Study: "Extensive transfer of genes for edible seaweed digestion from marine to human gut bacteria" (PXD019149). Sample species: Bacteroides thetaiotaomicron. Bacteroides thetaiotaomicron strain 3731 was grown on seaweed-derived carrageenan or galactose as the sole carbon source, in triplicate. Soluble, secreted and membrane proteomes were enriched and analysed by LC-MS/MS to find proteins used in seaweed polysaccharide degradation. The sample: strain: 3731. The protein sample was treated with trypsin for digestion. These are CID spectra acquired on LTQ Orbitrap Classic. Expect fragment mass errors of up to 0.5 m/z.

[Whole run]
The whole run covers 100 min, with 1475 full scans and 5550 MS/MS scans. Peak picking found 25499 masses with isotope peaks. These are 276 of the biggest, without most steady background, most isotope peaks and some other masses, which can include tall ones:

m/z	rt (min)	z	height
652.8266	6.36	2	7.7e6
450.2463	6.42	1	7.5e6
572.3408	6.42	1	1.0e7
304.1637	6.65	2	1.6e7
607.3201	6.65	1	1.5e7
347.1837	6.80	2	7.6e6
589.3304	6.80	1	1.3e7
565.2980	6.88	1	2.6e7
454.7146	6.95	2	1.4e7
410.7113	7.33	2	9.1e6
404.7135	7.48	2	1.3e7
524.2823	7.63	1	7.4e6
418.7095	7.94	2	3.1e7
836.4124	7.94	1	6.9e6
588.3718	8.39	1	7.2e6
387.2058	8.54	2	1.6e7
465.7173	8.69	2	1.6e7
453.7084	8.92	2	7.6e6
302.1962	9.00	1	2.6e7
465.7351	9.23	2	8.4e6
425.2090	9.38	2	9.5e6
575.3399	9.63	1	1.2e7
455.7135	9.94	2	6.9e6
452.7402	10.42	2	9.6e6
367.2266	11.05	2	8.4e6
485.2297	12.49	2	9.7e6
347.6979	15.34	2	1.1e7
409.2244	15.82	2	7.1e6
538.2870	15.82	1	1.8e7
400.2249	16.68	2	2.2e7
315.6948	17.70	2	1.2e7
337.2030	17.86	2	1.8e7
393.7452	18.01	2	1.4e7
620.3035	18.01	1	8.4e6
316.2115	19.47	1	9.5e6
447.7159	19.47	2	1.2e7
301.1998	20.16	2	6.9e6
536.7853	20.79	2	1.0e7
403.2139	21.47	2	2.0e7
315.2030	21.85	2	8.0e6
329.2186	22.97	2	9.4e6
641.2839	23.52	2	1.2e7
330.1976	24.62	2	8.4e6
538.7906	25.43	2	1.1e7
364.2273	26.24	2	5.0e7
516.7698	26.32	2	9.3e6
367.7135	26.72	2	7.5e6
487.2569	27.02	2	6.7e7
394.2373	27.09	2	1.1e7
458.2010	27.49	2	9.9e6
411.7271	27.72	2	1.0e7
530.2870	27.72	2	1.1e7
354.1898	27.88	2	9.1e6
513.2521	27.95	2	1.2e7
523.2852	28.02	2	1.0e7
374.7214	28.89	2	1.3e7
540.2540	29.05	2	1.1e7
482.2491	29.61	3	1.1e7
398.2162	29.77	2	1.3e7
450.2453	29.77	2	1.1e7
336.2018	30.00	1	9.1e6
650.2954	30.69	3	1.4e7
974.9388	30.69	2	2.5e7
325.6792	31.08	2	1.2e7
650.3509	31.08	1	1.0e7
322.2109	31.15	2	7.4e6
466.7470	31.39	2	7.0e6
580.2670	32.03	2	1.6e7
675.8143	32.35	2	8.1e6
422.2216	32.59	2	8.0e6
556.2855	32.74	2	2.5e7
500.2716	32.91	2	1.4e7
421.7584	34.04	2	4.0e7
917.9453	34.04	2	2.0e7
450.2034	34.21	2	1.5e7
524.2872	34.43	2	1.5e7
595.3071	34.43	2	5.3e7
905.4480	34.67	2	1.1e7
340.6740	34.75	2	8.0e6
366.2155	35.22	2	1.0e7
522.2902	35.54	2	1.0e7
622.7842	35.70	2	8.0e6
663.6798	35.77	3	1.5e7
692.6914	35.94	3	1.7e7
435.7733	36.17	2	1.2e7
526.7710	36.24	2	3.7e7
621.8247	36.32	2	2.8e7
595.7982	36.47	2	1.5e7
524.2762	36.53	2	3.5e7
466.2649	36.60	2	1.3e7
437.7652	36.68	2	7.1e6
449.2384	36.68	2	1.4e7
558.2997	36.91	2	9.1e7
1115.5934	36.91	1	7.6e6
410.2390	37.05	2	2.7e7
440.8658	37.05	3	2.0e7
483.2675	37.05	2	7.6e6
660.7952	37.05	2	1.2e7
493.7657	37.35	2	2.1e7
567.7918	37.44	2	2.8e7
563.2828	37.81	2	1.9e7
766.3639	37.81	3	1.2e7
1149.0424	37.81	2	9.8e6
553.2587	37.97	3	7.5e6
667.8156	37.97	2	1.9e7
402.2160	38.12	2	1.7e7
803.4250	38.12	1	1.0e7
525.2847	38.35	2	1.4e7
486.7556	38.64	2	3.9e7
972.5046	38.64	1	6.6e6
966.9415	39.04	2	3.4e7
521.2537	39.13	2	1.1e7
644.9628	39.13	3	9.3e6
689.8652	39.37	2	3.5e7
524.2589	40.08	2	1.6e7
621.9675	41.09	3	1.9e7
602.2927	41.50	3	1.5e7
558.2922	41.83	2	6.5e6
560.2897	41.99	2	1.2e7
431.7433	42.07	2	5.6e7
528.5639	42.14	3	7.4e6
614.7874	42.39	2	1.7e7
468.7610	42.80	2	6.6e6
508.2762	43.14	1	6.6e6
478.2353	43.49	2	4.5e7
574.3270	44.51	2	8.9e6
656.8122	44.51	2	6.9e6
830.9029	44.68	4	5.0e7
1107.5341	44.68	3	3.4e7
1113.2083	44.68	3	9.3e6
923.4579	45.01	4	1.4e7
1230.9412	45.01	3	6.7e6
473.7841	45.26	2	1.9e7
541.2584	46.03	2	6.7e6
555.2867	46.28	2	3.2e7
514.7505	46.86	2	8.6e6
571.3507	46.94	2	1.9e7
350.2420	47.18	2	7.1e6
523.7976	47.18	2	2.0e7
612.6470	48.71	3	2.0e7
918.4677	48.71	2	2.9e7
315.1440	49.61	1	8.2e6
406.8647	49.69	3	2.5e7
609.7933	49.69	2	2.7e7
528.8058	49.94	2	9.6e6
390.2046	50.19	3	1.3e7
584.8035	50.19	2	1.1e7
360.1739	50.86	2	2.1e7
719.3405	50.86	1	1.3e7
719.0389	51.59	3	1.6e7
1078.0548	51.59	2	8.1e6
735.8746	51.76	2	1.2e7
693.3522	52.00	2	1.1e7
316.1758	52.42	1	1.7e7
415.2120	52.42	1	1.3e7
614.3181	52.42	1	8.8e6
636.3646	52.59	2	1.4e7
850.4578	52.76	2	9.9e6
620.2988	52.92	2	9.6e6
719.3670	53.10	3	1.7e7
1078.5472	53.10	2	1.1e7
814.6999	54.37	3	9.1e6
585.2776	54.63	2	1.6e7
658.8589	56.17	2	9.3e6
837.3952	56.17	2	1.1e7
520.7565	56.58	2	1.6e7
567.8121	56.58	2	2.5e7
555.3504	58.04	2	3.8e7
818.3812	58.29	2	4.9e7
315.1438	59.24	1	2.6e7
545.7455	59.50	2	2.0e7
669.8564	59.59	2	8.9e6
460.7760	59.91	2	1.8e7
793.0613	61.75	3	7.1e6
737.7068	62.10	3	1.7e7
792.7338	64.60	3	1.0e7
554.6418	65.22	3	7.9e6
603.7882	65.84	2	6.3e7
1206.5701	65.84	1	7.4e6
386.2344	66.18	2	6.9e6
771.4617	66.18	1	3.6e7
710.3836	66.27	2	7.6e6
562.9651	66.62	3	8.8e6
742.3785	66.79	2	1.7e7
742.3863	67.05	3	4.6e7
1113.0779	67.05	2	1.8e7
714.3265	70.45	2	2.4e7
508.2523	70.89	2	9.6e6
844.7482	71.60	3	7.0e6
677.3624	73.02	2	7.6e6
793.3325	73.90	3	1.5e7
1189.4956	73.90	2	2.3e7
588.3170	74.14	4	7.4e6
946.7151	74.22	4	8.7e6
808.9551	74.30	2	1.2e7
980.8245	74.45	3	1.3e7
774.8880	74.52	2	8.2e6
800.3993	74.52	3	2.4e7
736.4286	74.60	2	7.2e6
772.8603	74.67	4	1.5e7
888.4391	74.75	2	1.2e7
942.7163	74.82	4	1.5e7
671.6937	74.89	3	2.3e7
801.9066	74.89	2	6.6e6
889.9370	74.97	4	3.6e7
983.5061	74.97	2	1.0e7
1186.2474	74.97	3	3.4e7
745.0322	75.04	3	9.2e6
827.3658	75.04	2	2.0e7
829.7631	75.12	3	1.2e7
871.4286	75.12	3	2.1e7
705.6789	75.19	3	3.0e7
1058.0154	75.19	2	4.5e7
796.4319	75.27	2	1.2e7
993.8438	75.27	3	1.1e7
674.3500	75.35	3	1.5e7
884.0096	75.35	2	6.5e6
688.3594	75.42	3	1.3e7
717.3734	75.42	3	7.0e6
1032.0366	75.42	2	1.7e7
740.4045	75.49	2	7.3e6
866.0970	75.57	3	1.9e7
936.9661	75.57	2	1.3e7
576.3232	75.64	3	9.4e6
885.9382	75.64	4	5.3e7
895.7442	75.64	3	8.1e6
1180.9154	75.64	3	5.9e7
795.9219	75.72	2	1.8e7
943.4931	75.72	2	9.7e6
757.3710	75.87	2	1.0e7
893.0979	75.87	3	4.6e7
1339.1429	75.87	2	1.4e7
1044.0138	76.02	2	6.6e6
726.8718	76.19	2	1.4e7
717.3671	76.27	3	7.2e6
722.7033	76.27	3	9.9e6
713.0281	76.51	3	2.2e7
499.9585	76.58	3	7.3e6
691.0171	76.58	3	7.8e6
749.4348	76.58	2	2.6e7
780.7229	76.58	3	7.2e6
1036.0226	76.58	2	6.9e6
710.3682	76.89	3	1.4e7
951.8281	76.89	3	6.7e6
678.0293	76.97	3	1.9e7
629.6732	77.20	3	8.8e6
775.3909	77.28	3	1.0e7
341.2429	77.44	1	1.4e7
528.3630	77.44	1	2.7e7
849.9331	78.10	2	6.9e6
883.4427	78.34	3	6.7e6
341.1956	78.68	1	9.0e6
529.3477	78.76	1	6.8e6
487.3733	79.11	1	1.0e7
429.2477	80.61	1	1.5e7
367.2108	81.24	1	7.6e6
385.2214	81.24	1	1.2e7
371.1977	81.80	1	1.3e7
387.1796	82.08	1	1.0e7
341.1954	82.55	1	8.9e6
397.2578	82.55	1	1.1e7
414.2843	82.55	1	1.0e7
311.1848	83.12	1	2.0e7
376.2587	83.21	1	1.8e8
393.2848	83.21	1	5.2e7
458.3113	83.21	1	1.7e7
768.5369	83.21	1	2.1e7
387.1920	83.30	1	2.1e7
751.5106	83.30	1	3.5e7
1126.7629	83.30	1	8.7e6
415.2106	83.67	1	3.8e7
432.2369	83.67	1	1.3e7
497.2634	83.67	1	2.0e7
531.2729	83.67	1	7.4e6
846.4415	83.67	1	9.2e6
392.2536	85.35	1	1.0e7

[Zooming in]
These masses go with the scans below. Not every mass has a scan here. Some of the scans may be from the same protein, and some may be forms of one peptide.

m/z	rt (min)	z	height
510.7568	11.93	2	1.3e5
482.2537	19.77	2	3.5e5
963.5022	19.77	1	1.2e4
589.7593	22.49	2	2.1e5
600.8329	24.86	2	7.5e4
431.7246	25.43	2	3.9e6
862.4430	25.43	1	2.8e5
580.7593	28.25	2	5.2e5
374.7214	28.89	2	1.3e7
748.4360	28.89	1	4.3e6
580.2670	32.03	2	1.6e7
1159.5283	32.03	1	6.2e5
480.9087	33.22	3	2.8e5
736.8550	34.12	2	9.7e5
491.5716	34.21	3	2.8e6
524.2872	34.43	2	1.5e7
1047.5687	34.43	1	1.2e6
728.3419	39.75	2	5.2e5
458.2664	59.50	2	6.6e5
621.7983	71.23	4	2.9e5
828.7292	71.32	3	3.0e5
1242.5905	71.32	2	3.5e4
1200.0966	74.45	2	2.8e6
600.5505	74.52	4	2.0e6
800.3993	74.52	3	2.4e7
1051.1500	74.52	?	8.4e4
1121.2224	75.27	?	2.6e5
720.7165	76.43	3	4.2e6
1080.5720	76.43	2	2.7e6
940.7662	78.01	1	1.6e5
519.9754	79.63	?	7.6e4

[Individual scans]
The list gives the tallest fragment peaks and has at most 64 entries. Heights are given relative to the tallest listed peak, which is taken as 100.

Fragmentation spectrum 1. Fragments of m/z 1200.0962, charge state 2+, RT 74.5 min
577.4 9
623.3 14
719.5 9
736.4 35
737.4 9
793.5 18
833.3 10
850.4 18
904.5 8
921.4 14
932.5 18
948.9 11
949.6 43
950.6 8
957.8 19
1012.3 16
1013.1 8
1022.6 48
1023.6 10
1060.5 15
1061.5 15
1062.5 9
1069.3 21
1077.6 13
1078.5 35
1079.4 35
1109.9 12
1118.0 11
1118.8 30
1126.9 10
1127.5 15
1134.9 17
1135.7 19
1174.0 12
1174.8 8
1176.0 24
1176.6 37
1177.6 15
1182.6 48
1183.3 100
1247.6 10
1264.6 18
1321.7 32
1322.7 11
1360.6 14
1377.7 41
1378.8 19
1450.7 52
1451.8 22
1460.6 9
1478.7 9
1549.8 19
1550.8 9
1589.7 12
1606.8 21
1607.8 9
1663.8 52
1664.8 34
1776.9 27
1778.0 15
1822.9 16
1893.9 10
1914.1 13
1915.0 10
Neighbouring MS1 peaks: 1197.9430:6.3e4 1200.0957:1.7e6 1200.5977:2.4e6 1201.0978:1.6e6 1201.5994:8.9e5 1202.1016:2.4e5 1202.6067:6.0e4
Putative peptide: NQNEHLNVEDALTQSEAFLVK
Confidence in the match: confident
Other candidates: n/a
Protein: Uncharacterized protein (BatF92_07420, A0A679H727)
Annotation: 577.4 (y5); 623.3 (b5); 736.4 (b6); 737.4 (b6 isotope); 793.5 (y7); 833.3 (b7-NH3); 850.4 (b7); 904.5 (y8-NH3); 921.4 (y8 or a8); 932.5 (b8-NH3); 949.6 (b8); 950.6 (b8 isotope); 1022.6 (y9); 1023.6 (y9 isotope); 1060.5 (b9-H2O); 1077.6 (b19++); 1078.5 (b9); 1135.7 (y10); 1247.6 (b11-NH3); 1264.6 (b11); 1321.7 (y12); 1322.7 (y12 isotope); 1360.6 (b12-NH3); 1377.7 (b12); 1378.8 (b12 isotope); 1450.7 (y13); 1451.8 (y13 isotope); 1460.6 (b13-H2O); 1478.7 (b13); 1549.8 (y14); 1550.8 (y14 isotope); 1589.7 (b14-NH3); 1606.8 (b14); 1607.8 (b14 isotope); 1663.8 (y15); 1664.8 (y15 isotope); 1776.9 (y16); 1778.0 (y16 isotope); 1822.9 (b16); 1893.9 (b17); 1914.1 (y17); 1915.0 (y17 isotope)

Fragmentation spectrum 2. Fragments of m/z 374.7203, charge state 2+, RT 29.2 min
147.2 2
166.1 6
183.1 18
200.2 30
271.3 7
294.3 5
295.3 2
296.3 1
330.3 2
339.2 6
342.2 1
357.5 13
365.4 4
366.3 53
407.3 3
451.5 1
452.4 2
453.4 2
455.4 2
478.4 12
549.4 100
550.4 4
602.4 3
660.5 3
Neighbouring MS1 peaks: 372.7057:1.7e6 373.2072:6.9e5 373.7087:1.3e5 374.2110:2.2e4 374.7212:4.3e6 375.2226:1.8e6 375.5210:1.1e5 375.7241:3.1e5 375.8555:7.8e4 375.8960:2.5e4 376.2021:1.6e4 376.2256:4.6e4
Putative peptide: AQAALFK
Confidence in the match: confident
Other candidates: n/a
Protein: Uncharacterized protein (BatF92_07420, A0A679H727)
Annotation: 147.2 (y1); 183.1 (b2-NH3); 200.2 (b2); 271.3 (b3); 294.3 (y2); 339.2 (y6++); 407.3 (y3); 478.4 (y4); 549.4 (y5); 550.4 (y5 isotope); 602.4 (b6); 660.5 (y6-NH3)

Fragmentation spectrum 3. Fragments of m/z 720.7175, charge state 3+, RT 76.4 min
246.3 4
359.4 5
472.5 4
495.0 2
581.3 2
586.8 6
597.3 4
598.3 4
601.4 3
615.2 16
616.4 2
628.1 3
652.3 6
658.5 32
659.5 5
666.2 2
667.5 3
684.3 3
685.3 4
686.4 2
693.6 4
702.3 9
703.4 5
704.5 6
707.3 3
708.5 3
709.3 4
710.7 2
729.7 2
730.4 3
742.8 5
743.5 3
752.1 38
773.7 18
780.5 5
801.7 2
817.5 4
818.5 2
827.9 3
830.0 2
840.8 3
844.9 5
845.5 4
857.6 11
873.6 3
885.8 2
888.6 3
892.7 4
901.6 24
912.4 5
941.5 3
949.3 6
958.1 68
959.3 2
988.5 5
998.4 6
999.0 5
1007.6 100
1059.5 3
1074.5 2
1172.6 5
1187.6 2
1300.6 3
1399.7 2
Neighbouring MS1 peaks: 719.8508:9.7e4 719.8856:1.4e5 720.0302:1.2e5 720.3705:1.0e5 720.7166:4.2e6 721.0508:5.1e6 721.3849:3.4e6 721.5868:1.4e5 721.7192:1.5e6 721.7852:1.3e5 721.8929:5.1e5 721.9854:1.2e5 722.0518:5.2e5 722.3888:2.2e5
Putative peptide: ADNNSLSPIFLMQAGEILVK
Confidence in the match: confident
Other candidates: n/a
Protein: Uncharacterized protein (BatF92_07420, A0A679H727)
Annotation: 246.3 (y2); 359.4 (y3); 586.8 (b11++); 597.3 (b6-H2O); 598.3 (b6-NH3); 601.4 (y5); 615.2 (b6); 616.4 (b6 isotope); 652.3 (b12++); 658.5 (y6); 659.5 (y6 isotope); 684.3 (b7-H2O); 685.3 (b7-NH3); 686.4 (b7-NH3 isotope); 702.3 (b7); 703.4 (b7 isotope); 752.1 (b14++); 773.7 (y14++); 780.5 (b15++); 830.0 (y15++); 844.9 (b16++); 857.6 (y8); 873.6 (y16++); 901.6 (b17++); 912.4 (b9); 958.1 (b18++); 988.5 (y9); 1007.6 (b19++); 1059.5 (b10); 1172.6 (b11)

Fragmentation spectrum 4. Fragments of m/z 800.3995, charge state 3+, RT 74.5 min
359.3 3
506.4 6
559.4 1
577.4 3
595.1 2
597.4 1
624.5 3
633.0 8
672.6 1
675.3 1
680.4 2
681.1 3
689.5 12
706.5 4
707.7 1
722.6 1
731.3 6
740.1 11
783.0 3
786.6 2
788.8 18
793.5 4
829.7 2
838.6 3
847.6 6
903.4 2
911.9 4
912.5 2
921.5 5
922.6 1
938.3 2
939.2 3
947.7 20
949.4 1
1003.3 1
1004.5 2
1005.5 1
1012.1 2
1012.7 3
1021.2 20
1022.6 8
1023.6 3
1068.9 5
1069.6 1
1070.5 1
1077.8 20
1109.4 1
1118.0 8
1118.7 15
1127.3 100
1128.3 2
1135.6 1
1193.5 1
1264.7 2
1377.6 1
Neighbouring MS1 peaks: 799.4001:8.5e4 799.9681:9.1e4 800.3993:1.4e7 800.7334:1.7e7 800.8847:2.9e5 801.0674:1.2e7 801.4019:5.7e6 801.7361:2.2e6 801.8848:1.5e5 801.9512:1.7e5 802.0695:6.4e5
The same neutral mass as scan 1, at another charge and at about the same time. The peaks in common include that scan's b11, b19++, y5, y7 and y9.
Putative peptide: NQNEHLNVEDALTQSEAFLVK
Confidence in the match: confident
Other candidates: n/a
Protein: Uncharacterized protein (BatF92_07420, A0A679H727)
Annotation: 359.3 (y3); 506.4 (y4); 577.4 (y5); 595.1 (y11-H2O++); 633.0 (b11++); 689.5 (b12++); 706.5 (y6); 707.7 (y6 isotope); 740.1 (b13++); 793.5 (y7); 838.6 (b15-H2O++); 847.6 (b15++); 911.9 (b16++); 921.5 (y8); 922.6 (y8 isotope); 947.7 (b17++); 1012.1 (b18-H2O++); 1021.2 (b18++); 1022.6 (y9); 1023.6 (y9 isotope); 1077.8 (b19++); 1118.0 (b20-H2O++); 1127.3 (b20++); 1193.5 (b10); 1264.7 (b11)

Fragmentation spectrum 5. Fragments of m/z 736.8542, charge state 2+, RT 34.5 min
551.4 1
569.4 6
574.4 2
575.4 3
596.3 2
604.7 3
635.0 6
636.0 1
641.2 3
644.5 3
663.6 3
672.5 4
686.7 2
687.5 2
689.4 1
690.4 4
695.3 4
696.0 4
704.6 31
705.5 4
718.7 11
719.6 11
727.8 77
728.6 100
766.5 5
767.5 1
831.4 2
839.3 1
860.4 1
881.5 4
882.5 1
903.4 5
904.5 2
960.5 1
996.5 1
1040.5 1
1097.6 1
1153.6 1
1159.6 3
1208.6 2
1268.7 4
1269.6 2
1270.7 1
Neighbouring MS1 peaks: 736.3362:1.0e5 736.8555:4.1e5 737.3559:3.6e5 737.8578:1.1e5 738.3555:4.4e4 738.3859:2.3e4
Putative peptide: QGKYDDAVNAYTK
Confidence in the match: confident
Other candidates: n/a
Protein: Uncharacterized protein (BatF92_07420, A0A679H727)
Annotation: 574.4 (b5-H2O); 575.4 (b5-NH3); 596.3 (y5); 644.5 (y11++); 690.4 (b6-NH3); 695.3 (y6); 727.8 (precursor-H2O++); 766.5 (y7); 767.5 (y7 isotope); 881.5 (y8); 882.5 (y8 isotope); 1159.6 (y10)

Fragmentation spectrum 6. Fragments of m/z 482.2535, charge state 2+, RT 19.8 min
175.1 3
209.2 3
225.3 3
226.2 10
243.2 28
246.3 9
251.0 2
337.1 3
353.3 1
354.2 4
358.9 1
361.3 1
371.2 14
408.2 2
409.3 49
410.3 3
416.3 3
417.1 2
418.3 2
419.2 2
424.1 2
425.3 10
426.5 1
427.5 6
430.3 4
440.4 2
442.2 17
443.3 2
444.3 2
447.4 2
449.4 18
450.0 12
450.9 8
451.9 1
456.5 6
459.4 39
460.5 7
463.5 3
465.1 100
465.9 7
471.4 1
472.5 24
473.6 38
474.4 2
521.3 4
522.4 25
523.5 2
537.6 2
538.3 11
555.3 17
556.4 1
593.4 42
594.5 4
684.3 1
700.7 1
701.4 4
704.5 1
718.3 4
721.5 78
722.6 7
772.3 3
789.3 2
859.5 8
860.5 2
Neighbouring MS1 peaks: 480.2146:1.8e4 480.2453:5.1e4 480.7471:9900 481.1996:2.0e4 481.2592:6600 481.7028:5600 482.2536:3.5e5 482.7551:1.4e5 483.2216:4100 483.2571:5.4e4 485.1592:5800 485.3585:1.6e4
Putative peptide: NQQAIYAR
Confidence in the match: confident
Other candidates: n/a
Protein: Clindamycin resistance transfer factor btgA (GAN91_28040, A0A6I0SFI2)
Annotation: 175.1 (y1); 225.3 (b2-H2O); 226.2 (b2-NH3); 243.2 (b2); 246.3 (y2); 354.2 (b3-NH3); 371.2 (b3); 409.3 (y3); 410.3 (y3 isotope); 425.3 (y7++ or b4-NH3); 442.2 (b4); 443.3 (b4 isotope); 473.6 (precursor-H2O++); 522.4 (y4); 523.5 (y4 isotope); 538.3 (b5-NH3); 555.3 (b5); 556.4 (b5 isotope); 593.4 (y5); 594.5 (y5 isotope); 701.4 (b6-NH3); 718.3 (b6); 721.5 (y6); 722.6 (y6 isotope)

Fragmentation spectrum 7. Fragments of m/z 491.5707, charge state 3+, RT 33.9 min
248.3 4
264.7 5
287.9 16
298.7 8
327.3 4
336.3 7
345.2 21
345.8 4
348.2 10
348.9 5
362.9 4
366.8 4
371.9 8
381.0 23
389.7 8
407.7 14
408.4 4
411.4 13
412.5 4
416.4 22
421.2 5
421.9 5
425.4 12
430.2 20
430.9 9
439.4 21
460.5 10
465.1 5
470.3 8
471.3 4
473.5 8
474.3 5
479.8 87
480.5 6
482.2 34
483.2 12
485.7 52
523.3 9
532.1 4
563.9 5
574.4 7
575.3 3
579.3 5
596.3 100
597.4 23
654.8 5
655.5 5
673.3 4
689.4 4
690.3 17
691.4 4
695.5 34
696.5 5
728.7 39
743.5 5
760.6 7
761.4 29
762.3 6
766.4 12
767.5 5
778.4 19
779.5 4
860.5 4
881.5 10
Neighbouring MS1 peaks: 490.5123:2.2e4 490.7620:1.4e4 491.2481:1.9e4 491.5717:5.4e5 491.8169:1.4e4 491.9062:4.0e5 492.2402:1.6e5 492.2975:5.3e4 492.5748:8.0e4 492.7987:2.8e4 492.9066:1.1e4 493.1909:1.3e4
Same neutral mass as scan 5, at another charge. The peaks in common include scan 5's y5, y6, y7 and y8.
Putative peptide: QGKYDDAVNAYTK
Confidence in the match: confident
Other candidates: n/a
Protein: Uncharacterized protein (BatF92_07420, A0A679H727)
Annotation: 248.3 (y2); 298.7 (y5++); 345.2 (b6-H2O++); 348.2 (y6++); 389.7 (b7++); 411.4 (y3); 412.5 (y3 isotope); 430.2 (b8-H2O++ or y11+++); 439.4 (b8++); 482.2 (y4); 483.2 (y4 isotope); 485.7 (precursor-H2O+++); 574.4 (b5-H2O); 579.3 (y5-NH3); 596.3 (y5); 597.4 (y5 isotope); 690.3 (b6-NH3); 691.4 (b6-NH3 isotope); 695.5 (y6); 696.5 (y6 isotope); 761.4 (b7-NH3); 762.3 (b7-NH3 isotope); 766.4 (y7); 767.5 (y7 isotope); 778.4 (b7); 779.5 (b7 isotope); 881.5 (y8)

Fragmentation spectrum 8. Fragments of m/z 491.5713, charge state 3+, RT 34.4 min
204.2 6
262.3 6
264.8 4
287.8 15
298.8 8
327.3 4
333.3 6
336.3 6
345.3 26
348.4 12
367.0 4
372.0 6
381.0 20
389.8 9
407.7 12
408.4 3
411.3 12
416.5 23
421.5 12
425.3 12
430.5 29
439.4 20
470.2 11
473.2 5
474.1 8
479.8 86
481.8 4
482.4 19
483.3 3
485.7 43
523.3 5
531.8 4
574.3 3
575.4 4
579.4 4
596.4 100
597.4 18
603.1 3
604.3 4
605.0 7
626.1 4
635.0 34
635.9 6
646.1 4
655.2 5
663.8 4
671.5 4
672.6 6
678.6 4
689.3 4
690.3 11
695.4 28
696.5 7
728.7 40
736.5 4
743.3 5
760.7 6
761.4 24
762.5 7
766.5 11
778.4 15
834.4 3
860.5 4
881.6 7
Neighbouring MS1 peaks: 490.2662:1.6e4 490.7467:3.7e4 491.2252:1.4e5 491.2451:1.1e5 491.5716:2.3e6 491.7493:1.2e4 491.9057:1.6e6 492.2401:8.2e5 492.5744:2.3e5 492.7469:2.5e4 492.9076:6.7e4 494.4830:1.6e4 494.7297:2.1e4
The same neutral mass as scan 5, at another charge and at about the same time. Recurring here: that scan's y5, y6, y7 and y8.
Putative peptide: QGKYDDAVNAYTK
Confidence in the match: confident
Other candidates: n/a
Protein: Uncharacterized protein (BatF92_07420, A0A679H727)
Annotation: 345.3 (b6-H2O++); 348.4 (y6++); 381.0 (b7-H2O++); 389.8 (b7++); 411.3 (y3); 439.4 (b8++); 482.4 (y4); 483.3 (y4 isotope); 485.7 (precursor-H2O+++); 531.8 (b10++); 574.3 (b5-H2O); 575.4 (b5-NH3); 596.4 (y5); 597.4 (y5 isotope); 690.3 (b6-NH3); 695.4 (y6); 696.5 (y6 isotope); 761.4 (b7-NH3); 762.5 (b7-NH3 isotope); 766.5 (y7); 778.4 (b7); 881.6 (y8)

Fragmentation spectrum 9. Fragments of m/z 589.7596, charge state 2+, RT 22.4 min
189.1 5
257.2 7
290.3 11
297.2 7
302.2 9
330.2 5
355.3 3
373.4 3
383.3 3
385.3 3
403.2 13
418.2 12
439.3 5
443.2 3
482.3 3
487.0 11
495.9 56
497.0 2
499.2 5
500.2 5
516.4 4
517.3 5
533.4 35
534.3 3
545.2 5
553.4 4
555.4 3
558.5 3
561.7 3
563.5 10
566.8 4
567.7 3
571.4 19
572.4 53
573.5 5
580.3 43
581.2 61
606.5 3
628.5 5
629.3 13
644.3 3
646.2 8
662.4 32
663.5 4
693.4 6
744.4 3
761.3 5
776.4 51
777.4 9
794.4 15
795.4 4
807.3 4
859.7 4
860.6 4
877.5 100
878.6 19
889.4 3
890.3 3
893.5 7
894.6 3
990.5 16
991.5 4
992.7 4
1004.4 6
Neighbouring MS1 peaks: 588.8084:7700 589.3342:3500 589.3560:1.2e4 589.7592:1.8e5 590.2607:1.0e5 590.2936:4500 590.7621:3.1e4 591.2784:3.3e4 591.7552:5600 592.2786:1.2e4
Putative peptide: GMITNEDQDR
Confidence in the match: confident
Other candidates: n/a
Protein: 1-acyl-sn-glycerol-3-phosphate acyltransferase (GAN75_00425, A0A7J5K3M7)
Annotation: 189.1 (b2); 290.3 (y2); 302.2 (b3); 385.3 (b4-H2O); 403.2 (b4); 418.2 (y3); 487.0 (y8-H2O++); 495.9 (y8++); 517.3 (b5); 533.4 (y4); 534.3 (y4 isotope); 581.2 (precursor-H2O++); 628.5 (b6-H2O); 629.3 (b6-NH3); 644.3 (y5-H2O); 662.4 (y5); 663.5 (y5 isotope); 744.4 (b7-NH3); 761.3 (b7); 776.4 (y6); 777.4 (y6 isotope); 877.5 (y7); 878.6 (y7 isotope); 889.4 (b8); 990.5 (y8); 991.5 (y8 isotope); 1004.4 (b9)

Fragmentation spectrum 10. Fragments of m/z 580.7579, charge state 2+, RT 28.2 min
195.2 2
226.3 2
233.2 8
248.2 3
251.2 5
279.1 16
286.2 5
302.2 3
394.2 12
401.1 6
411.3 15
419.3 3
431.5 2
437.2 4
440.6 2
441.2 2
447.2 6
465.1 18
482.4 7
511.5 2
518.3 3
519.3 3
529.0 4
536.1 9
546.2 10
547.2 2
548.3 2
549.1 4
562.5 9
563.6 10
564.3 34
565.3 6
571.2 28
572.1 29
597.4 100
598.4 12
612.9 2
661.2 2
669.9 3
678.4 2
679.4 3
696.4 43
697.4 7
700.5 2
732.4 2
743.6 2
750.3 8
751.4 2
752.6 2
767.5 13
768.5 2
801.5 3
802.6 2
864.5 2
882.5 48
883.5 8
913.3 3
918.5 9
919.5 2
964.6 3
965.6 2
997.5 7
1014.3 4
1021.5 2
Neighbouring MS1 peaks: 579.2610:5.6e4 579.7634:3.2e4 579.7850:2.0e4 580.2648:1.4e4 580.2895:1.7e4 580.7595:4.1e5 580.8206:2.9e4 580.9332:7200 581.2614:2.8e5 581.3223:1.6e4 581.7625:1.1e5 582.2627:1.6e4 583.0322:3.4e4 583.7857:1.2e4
Against scan 7, this peptide measures about 312.19 Da lighter. Shared peaks include scan 7's y2, y3 and y4.
Putative peptide: YDDAVN(+0.98)AYTK
Confidence in the match: confident
Other candidates: n/a
Protein: Uncharacterized protein (BatF92_07420, A0A679H727)
Annotation: 248.2 (y2); 251.2 (a2); 279.1 (b2); 394.2 (b3 or y3-NH3); 411.3 (y3); 437.2 (a4); 447.2 (b4-H2O); 465.1 (b4); 482.4 (y4); 546.2 (b5-H2O); 547.2 (b5-H2O isotope); 564.3 (b5); 565.3 (b5 isotope); 572.1 (precursor-H2O++); 597.4 (y5); 598.4 (y5 isotope); 678.4 (y6-H2O); 696.4 (y6); 697.4 (y6 isotope); 732.4 (b7-H2O); 750.3 (b7); 751.4 (b7 isotope); 767.5 (y7); 768.5 (y7 isotope); 882.5 (y8); 883.5 (y8 isotope)

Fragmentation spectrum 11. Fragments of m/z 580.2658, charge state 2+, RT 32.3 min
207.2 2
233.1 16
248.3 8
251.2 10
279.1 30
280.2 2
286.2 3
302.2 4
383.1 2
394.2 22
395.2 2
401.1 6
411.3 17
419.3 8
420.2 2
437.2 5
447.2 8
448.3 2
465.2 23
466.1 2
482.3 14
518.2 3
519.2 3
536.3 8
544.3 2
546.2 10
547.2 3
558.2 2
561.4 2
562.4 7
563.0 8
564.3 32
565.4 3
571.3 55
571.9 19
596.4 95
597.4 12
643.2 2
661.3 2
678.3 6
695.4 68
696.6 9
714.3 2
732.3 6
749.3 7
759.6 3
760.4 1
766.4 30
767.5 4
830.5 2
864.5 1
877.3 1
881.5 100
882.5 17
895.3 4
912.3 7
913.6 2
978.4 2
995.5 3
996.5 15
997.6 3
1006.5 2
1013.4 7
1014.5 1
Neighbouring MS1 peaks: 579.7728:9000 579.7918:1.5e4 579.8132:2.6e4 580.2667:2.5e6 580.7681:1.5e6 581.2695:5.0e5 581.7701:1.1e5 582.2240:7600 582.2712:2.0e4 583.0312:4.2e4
Against scan 10, the neutral mass is about 0.98 Da lighter. The peaks in common include that scan's b2, b4, b5, y2, y3 and y4.
Putative peptide: YDDAVNAYTK
Confidence in the match: confident
Other candidates: n/a
Protein: Uncharacterized protein (BatF92_07420, A0A679H727)
Annotation: 248.3 (y2); 251.2 (a2); 279.1 (b2); 394.2 (b3); 395.2 (b3 isotope); 411.3 (y3); 437.2 (a4); 447.2 (b4-H2O); 448.3 (b4-H2O isotope); 465.2 (b4); 466.1 (b4 isotope); 482.3 (y4); 536.3 (a5); 546.2 (b5-H2O); 547.2 (b5-H2O isotope); 564.3 (b5); 565.4 (b5 isotope); 571.3 (precursor-H2O++); 596.4 (y5); 597.4 (y5 isotope); 661.3 (b6-NH3); 678.3 (b6); 695.4 (y6); 696.6 (y6 isotope); 732.3 (b7-NH3); 749.3 (b7); 766.4 (y7); 767.5 (y7 isotope); 881.5 (y8); 882.5 (y8 isotope); 912.3 (b8); 978.4 (y9-H2O); 995.5 (b9-H2O); 996.5 (y9); 997.6 (y9 isotope); 1013.4 (b9); 1014.5 (b9 isotope)

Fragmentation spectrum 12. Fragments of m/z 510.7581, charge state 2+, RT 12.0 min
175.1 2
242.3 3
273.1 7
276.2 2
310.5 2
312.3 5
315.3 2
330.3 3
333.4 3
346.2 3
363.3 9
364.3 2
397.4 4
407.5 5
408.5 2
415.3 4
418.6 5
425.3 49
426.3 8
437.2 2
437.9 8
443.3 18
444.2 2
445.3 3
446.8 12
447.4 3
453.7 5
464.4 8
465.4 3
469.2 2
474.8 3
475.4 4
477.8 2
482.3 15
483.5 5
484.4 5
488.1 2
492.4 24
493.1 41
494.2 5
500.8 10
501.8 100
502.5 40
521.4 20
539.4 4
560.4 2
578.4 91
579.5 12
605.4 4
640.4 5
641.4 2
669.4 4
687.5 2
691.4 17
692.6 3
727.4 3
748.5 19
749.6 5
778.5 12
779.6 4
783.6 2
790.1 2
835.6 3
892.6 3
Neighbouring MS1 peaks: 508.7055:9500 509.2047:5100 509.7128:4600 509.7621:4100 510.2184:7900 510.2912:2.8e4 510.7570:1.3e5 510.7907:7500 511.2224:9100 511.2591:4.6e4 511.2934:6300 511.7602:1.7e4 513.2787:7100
Putative peptide: GAGSGLGGTSTR
Confidence in the match: confident
Other candidates: n/a
Protein: Large ribosomal subunit protein uL15 (rplO, Q8A495)
Annotation: 175.1 (y1); 276.2 (y2); 312.3 (b5-H2O); 330.3 (b5); 363.3 (y3); 364.3 (y3 isotope); 415.3 (a6); 425.3 (b6-H2O); 426.3 (b6-H2O isotope); 437.9 (y10-H2O++); 443.3 (b6); 444.2 (b6 isotope); 446.8 (y10++); 464.4 (y4); 465.4 (y4 isotope); 482.3 (b7-H2O or y11++); 501.8 (precursor-H2O++); 521.4 (y5); 539.4 (b8-H2O); 560.4 (y6-H2O); 578.4 (y6); 579.5 (y6 isotope); 640.4 (b9-H2O); 641.4 (b9-H2O isotope); 691.4 (y7); 692.6 (y7 isotope); 727.4 (b10-H2O); 748.5 (y8); 749.6 (y8 isotope); 835.6 (y9); 892.6 (y10)

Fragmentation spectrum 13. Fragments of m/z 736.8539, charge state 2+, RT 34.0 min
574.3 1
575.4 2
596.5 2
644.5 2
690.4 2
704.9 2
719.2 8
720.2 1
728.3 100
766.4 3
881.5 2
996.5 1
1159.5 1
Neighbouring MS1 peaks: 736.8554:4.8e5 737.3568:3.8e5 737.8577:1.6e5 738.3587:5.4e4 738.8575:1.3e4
Same precursor as scan 5. Recurring here: scan 5's y7, y8 and y11++.
Putative peptide: QGKYDDAVNAYTK
Confidence in the match: confident
Other candidates: n/a
Protein: Uncharacterized protein (BatF92_07420, A0A679H727)
Annotation: 574.3 (b5-H2O); 644.5 (y11++); 690.4 (b6-NH3); 766.4 (y7); 881.5 (y8); 996.5 (y9)

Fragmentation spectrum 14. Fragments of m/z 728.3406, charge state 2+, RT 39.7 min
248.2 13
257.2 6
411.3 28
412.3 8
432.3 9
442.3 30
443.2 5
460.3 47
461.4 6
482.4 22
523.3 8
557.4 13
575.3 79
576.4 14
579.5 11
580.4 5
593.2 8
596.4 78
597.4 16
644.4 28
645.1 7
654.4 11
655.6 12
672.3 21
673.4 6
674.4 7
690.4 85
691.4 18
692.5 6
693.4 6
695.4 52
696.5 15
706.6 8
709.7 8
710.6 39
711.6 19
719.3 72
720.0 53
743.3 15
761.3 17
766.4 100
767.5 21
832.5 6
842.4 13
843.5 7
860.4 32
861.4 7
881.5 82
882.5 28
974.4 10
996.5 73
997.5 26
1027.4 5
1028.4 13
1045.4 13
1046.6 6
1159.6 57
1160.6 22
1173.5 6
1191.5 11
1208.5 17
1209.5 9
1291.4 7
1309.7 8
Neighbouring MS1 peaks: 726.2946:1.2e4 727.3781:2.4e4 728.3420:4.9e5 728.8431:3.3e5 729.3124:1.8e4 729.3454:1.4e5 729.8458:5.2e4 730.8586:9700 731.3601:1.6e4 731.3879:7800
Compared with scan 7, the neutral mass is about 17.02 Da lighter. The peaks in common include scan 7's y2, y3, y4, y5, y6, y7 and y8. Moved by the same mass: scan 7's b7 to 761.3.
Putative peptide: (-17.03)-QGKYDDAVNAYTK
Confidence in the match: confident
Other candidates: n/a
Protein: Uncharacterized protein (BatF92_07420, A0A679H727)
Annotation: 248.2 (y2); 411.3 (y3); 412.3 (y3 isotope); 432.3 (a4 or y8-H2O++); 442.3 (b4-H2O); 460.3 (b4); 461.4 (b4 isotope); 482.4 (y4); 523.3 (b10++); 557.4 (b5-H2O); 575.3 (b5); 576.4 (b5 isotope); 596.4 (y5); 597.4 (y5 isotope); 644.4 (y11++); 655.6 (b12++); 672.3 (b6-H2O); 690.4 (b6); 691.4 (b6 isotope); 695.4 (y6); 696.5 (y6 isotope); 719.3 (precursor-H2O++); 743.3 (b7-H2O); 761.3 (b7); 766.4 (y7); 767.5 (y7 isotope); 832.5 (a8); 842.4 (b8-H2O); 860.4 (b8); 861.4 (b8 isotope); 881.5 (y8); 882.5 (y8 isotope); 974.4 (b9); 996.5 (y9); 997.5 (y9 isotope); 1027.4 (b10-H2O); 1028.4 (b10-NH3); 1045.4 (b10); 1046.6 (b10 isotope); 1159.6 (y10); 1160.6 (y10 isotope); 1191.5 (b11-NH3); 1208.5 (b11); 1209.5 (b11 isotope); 1291.4 (b12-H2O); 1309.7 (b12)

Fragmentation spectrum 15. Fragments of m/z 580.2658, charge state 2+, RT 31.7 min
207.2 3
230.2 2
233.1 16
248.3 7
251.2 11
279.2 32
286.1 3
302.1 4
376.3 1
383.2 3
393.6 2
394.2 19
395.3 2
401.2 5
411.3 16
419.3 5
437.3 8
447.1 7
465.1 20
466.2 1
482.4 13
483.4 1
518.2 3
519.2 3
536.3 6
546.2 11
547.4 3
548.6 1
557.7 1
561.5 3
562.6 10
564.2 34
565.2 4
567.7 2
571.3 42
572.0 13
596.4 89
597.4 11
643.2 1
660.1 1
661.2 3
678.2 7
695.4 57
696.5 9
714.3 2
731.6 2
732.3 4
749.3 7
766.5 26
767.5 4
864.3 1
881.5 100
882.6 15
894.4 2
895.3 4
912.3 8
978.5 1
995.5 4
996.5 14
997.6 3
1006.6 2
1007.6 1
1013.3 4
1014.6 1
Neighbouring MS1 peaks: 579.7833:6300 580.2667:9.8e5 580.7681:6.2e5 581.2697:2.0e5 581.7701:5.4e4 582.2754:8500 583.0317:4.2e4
Same precursor as scan 11. Recurring here: that scan's y2, y3, y4, y5, y6, y7, y8 and y9.
Putative peptide: YDDAVNAYTK
Confidence in the match: confident
Other candidates: n/a
Protein: Uncharacterized protein (BatF92_07420, A0A679H727)
Annotation: 248.3 (y2); 251.2 (a2); 279.2 (b2); 394.2 (b3); 395.3 (b3 isotope); 411.3 (y3); 437.3 (a4); 447.1 (b4-H2O); 465.1 (b4); 466.2 (b4 isotope); 482.4 (y4); 483.4 (y4 isotope); 536.3 (a5); 546.2 (b5-H2O); 564.2 (b5); 565.2 (b5 isotope); 571.3 (precursor-H2O++); 596.4 (y5); 597.4 (y5 isotope); 661.2 (b6-NH3); 678.2 (b6); 695.4 (y6); 696.5 (y6 isotope); 732.3 (b7-NH3); 749.3 (b7); 766.5 (y7); 767.5 (y7 isotope); 881.5 (y8); 882.6 (y8 isotope); 894.4 (b8-H2O); 895.3 (b8-NH3); 912.3 (b8); 995.5 (b9-H2O); 996.5 (y9); 997.6 (y9 isotope); 1013.3 (b9)

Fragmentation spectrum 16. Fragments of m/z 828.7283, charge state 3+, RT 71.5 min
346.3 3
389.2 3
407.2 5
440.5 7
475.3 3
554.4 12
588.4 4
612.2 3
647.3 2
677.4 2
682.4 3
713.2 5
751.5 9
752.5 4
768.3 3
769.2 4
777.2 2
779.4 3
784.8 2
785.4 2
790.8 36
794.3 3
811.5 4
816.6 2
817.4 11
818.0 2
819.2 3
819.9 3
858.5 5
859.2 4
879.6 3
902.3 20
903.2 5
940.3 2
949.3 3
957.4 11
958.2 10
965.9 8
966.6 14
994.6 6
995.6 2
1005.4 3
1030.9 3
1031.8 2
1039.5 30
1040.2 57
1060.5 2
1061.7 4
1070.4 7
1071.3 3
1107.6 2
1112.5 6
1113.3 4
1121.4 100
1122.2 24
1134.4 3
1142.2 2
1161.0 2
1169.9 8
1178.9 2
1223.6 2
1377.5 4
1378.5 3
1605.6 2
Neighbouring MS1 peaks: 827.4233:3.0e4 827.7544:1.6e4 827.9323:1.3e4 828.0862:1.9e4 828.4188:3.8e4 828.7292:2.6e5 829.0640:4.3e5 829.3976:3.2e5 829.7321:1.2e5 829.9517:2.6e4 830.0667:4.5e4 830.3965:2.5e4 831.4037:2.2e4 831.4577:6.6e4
Putative peptide: DKYFQSYQAMDIDKYIEQAK
Confidence in the match: confident
Other candidates: n/a
Protein: Uncharacterized protein (BatF92_07420, A0A679H727)
Annotation: 346.3 (y3); 389.2 (b3-H2O); 407.2 (b3); 440.5 (y7++); 475.3 (y4); 554.4 (b4); 588.4 (y5); 677.4 (y11++); 682.4 (b5); 713.2 (y12++); 751.5 (y6); 777.2 (y13++); 790.8 (y19+++); 879.6 (y7); 902.3 (y15++); 957.4 (y16-H2O++ or y16-NH3++); 994.6 (y8); 995.6 (y8 isotope); 1039.5 (y17++); 1060.5 (b8); 1107.6 (y9); 1121.4 (y18++); 1169.9 (b19++); 1377.5 (b11); 1378.5 (b11 isotope); 1605.6 (b13)

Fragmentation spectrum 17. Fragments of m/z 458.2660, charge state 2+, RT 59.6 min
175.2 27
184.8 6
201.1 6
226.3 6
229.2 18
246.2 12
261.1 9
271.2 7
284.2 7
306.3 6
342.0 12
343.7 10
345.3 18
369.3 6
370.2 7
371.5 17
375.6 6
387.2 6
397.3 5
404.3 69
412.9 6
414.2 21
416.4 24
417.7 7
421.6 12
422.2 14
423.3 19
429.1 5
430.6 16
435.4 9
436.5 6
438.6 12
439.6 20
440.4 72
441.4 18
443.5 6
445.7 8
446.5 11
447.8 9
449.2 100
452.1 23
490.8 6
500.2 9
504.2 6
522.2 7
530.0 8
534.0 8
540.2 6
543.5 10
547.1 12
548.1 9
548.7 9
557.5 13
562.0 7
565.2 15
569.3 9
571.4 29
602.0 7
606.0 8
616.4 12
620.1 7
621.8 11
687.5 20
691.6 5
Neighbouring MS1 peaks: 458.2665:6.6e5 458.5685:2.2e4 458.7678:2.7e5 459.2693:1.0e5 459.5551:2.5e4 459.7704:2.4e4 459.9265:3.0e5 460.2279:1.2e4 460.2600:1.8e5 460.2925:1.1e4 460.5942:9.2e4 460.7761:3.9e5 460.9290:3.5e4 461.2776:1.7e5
Putative peptide: DLASLAGIR
Confidence in the match: likely
Other candidates: n/a
Protein: Clindamycin resistance transfer factor btgA (GAN91_28040, A0A6I0SFI2), if the peptide is right
Annotation: 175.2 (y1); 201.1 (a2); 229.2 (b2); 271.2 (y2-NH3); 345.3 (y3); 369.3 (b4-H2O); 387.2 (b4); 416.4 (y4); 449.2 (precursor-H2O++); 571.4 (b6); 616.4 (y6); 687.5 (y7)

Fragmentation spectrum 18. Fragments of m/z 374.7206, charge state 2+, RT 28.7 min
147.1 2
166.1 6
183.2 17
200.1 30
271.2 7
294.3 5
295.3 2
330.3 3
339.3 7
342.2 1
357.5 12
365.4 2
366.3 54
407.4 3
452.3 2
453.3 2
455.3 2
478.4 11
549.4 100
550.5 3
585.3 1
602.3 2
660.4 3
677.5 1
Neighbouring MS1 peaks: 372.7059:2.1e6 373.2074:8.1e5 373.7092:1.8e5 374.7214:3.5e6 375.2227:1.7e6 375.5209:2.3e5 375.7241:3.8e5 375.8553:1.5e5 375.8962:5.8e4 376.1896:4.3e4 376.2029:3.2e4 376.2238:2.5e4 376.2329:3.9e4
The same precursor as scan 2. Shared peaks include scan 2's b2, b3, b6, y2, y3, y4, y5 and y6++.
Putative peptide: AQAALFK
Confidence in the match: confident
Other candidates: n/a
Protein: Uncharacterized protein (BatF92_07420, A0A679H727)
Annotation: 183.2 (b2-NH3); 200.1 (b2); 271.2 (b3); 294.3 (y2); 339.3 (y6++); 342.2 (b4); 407.4 (y3); 455.3 (b5); 478.4 (y4); 549.4 (y5); 550.5 (y5 isotope); 602.3 (b6); 660.4 (y6-NH3)

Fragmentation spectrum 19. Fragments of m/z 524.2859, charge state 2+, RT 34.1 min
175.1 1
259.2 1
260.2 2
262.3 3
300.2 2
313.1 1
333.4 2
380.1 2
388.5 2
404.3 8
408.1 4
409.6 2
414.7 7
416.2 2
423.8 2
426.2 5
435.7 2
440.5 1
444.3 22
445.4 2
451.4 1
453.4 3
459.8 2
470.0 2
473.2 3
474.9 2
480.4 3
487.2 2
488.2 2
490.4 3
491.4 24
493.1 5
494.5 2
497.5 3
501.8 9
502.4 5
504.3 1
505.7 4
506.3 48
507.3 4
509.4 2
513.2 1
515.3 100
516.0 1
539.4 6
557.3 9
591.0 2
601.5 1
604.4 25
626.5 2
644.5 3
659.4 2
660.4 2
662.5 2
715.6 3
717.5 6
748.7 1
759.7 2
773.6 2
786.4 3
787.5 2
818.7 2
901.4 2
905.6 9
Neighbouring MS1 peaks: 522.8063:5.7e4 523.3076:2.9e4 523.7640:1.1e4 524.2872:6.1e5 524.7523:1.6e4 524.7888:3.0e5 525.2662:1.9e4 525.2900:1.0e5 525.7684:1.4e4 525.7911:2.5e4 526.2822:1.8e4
Putative peptide: AASTLLSAADK
Confidence in the match: confident
Other candidates: n/a
Protein: Uncharacterized protein (BatF92_07420, A0A679H727)
Annotation: 262.3 (y2); 333.4 (y3); 404.3 (y4); 426.2 (b5-H2O); 444.3 (b5); 445.4 (b5 isotope); 453.4 (y9++); 491.4 (y5); 515.3 (precursor-H2O++); 539.4 (b6-H2O); 557.3 (b6); 604.4 (y6); 644.5 (b7); 715.6 (b8); 717.5 (y7); 818.7 (y8); 901.4 (b10); 905.6 (y9)

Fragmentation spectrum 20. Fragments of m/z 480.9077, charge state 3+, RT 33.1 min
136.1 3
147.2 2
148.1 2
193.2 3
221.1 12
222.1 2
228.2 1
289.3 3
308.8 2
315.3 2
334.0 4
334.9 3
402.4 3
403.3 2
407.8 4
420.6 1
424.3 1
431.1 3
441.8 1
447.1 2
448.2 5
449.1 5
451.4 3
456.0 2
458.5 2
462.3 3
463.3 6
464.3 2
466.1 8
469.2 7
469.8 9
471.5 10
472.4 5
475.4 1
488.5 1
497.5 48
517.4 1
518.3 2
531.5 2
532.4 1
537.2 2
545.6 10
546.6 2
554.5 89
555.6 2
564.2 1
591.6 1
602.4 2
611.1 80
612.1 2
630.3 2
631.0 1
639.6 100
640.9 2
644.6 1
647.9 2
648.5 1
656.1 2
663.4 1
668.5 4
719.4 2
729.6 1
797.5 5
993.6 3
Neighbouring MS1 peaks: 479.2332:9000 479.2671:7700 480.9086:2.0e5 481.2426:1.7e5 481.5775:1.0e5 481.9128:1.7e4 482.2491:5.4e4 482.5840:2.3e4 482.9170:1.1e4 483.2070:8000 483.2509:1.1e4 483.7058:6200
Putative peptide: YGINPVEHESPAK
Confidence in the match: confident
Other candidates: n/a
Protein: Clindamycin resistance transfer factor btgA (GAN91_28040, A0A6I0SFI2)
Annotation: 147.2 (y1); 193.2 (a2); 221.1 (b2); 315.3 (y3); 402.4 (y4); 407.8 (y11+++); 448.2 (b4); 497.5 (y9++); 554.5 (y10++); 611.1 (y11++); 639.6 (y12++); 647.9 (b12++); 668.5 (y6); 797.5 (y7); 993.6 (y9)

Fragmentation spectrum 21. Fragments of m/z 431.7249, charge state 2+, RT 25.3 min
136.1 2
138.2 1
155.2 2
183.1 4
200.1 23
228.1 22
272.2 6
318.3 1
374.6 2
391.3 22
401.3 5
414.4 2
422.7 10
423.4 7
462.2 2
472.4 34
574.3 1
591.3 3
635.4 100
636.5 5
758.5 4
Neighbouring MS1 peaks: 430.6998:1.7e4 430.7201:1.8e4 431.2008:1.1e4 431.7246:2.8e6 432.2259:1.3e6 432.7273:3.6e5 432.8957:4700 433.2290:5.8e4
Putative peptide: NLYAEPR
Confidence in the match: confident
Other candidates: n/a
Protein: Uncharacterized protein (BatF92_07420, A0A679H727)
Annotation: 136.1 (imm Y); 200.1 (a2); 228.1 (b2); 272.2 (y2); 391.3 (b3); 401.3 (y3); 422.7 (precursor-H2O++); 462.2 (b4); 472.4 (y4); 574.3 (b5-NH3); 591.3 (b5); 635.4 (y5); 636.5 (y5 isotope)

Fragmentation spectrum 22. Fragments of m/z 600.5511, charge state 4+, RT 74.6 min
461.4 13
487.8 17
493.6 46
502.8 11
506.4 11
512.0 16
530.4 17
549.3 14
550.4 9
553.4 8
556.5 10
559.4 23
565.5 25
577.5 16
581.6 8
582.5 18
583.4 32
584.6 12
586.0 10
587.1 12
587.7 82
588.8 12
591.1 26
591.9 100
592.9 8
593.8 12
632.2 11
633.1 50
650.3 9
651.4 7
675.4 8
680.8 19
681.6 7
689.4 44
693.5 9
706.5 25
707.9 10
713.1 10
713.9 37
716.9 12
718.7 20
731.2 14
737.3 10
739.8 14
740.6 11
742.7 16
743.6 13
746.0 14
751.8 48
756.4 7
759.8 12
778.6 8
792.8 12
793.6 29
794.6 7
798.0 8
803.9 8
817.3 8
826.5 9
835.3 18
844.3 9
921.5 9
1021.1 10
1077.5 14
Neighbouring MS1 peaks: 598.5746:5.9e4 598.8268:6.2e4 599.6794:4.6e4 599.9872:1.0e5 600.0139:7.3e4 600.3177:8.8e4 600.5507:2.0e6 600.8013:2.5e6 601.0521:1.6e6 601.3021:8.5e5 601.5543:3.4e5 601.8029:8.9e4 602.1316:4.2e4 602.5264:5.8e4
Same neutral mass as scan 4, at another charge and at about the same time. Shared peaks include that scan's b12++, b18++, b19++, y4, y5, y6, y7 and y8.
Putative peptide: NQNEHLNVEDALTQSEAFLVK
Confidence in the match: confident
Other candidates: n/a
Protein: Uncharacterized protein (BatF92_07420, A0A679H727)
Annotation: 506.4 (y4); 559.4 (y5-H2O or y10-H2O++); 577.5 (y5); 633.1 (b11++); 689.4 (b12++); 706.5 (y6); 793.6 (y7); 794.6 (y7 isotope); 803.9 (b14++); 921.5 (y8); 1021.1 (b18++); 1077.5 (b19++)

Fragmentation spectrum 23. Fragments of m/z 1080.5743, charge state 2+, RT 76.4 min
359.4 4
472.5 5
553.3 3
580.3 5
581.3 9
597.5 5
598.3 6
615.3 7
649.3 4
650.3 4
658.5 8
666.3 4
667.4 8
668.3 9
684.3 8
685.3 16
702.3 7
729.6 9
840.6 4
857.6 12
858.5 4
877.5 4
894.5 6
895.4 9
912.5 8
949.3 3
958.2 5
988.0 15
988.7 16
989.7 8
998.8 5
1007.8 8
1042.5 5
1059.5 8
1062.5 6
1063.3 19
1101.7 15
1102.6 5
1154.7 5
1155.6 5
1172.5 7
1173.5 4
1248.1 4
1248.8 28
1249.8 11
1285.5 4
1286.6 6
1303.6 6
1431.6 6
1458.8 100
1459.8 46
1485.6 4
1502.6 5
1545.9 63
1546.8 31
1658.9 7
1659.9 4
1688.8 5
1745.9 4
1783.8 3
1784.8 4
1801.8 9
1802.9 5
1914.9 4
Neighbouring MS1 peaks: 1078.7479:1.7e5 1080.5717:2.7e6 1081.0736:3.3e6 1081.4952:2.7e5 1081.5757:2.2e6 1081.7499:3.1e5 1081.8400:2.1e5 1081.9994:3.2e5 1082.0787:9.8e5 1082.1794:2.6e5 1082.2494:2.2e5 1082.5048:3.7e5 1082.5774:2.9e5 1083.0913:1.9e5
The same neutral mass as scan 3, at another charge and at about the same time. The peaks in common include scan 3's b7, b9, b10, b11, y3, y6, y8 and y9.
Putative peptide: ADNNSLSPIFLMQAGEILVK
Confidence in the match: confident
Other candidates: n/a
Protein: Uncharacterized protein (BatF92_07420, A0A679H727)
Annotation: 359.4 (y3); 472.5 (y4); 597.5 (b6-H2O); 598.3 (b6-NH3); 615.3 (b6); 658.5 (y6); 684.3 (b7-H2O); 685.3 (b7-NH3); 702.3 (b7); 729.6 (y7); 840.6 (y8-NH3); 857.6 (y8); 858.5 (y8 isotope); 894.5 (b9-H2O); 895.4 (b9-NH3); 912.5 (b9); 988.0 (y18++); 988.7 (y9); 989.7 (y9 isotope); 1042.5 (b10-NH3); 1059.5 (b10); 1101.7 (y10); 1102.6 (y10 isotope); 1154.7 (b11-H2O); 1155.6 (b11-NH3); 1172.5 (b11); 1173.5 (b11 isotope); 1248.8 (y11); 1249.8 (y11 isotope); 1286.6 (b12-NH3); 1303.6 (b12); 1431.6 (b13); 1458.8 (y13); 1459.8 (y13 isotope); 1485.6 (b14-NH3); 1502.6 (b14); 1545.9 (y14); 1546.8 (y14 isotope); 1658.9 (y15); 1659.9 (y15 isotope); 1688.8 (b16); 1745.9 (y16); 1783.8 (b17-H2O); 1784.8 (b17-NH3); 1801.8 (b17); 1802.9 (b17 isotope); 1914.9 (b18)

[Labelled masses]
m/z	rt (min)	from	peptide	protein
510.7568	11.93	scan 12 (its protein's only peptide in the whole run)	GAGSGLGGTSTR	rplO (rests on one peptide)
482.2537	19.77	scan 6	NQQAIYAR	Clindamycin resistance transfer factor btgA (A0A6I0SFI2)
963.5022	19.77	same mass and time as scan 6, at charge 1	NQQAIYAR	Clindamycin resistance transfer factor btgA (A0A6I0SFI2)
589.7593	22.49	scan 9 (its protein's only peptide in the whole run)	GMITNEDQDR	1-acyl-sn-glycerol-3-phosphate acyltransferase (A0A7J5K3M7) (rests on one peptide)
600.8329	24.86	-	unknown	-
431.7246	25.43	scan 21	NLYAEPR	Uncharacterized protein (A0A679H727)
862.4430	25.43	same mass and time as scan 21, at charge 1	NLYAEPR	Uncharacterized protein (A0A679H727)
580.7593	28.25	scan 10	YDDAVN(+0.98)AYTK	Uncharacterized protein (A0A679H727)
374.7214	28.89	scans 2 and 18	AQAALFK	Uncharacterized protein (A0A679H727)
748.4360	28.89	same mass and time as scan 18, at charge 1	AQAALFK	Uncharacterized protein (A0A679H727)
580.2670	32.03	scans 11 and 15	YDDAVNAYTK	Uncharacterized protein (A0A679H727)
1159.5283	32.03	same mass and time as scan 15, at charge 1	YDDAVNAYTK	Uncharacterized protein (A0A679H727)
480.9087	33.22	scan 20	YGINPVEHESPAK	Clindamycin resistance transfer factor btgA (A0A6I0SFI2)
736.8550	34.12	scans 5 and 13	QGKYDDAVNAYTK	Uncharacterized protein (A0A679H727)
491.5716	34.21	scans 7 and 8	QGKYDDAVNAYTK	Uncharacterized protein (A0A679H727)
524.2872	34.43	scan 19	AASTLLSAADK	Uncharacterized protein (A0A679H727)
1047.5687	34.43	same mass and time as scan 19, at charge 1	AASTLLSAADK	Uncharacterized protein (A0A679H727)
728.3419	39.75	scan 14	(-17.03)-QGKYDDAVNAYTK	Uncharacterized protein (A0A679H727)
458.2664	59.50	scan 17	DLASLAGIR (uncertain)	Clindamycin resistance transfer factor btgA (A0A6I0SFI2), if the peptide is right
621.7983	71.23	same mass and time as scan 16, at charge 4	DKYFQSYQAMDIDKYIEQAK	Uncharacterized protein (A0A679H727)
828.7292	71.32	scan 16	DKYFQSYQAMDIDKYIEQAK	Uncharacterized protein (A0A679H727)
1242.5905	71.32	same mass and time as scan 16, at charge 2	DKYFQSYQAMDIDKYIEQAK	Uncharacterized protein (A0A679H727)
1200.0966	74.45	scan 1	NQNEHLNVEDALTQSEAFLVK	Uncharacterized protein (A0A679H727)
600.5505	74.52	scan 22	NQNEHLNVEDALTQSEAFLVK	Uncharacterized protein (A0A679H727)
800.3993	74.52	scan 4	NQNEHLNVEDALTQSEAFLVK	Uncharacterized protein (A0A679H727)
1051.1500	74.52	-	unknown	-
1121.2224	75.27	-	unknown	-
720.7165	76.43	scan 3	ADNNSLSPIFLMQAGEILVK	Uncharacterized protein (A0A679H727)
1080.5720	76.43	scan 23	ADNNSLSPIFLMQAGEILVK	Uncharacterized protein (A0A679H727)
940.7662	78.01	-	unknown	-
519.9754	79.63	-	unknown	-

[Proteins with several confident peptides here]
- Scans 1, 2, 3, 4, 5, 7, 8, 10, 11, 13, 14, 15, 16, 18, 19, 21, 22 and 23: 8 peptides of Uncharacterized protein (BatF92_07420, A0A679H727). These scans cover residues 16-36, 60-66, 70-76, 168-211 and 214-233 of its 237 residues.
- Scans 6 and 20: 2 peptides of Clindamycin resistance transfer factor btgA (GAN91_28040, A0A6I0SFI2). These scans cover residues 44-56 and 149-156 of its 201 residues. Scan 17 may belong here too.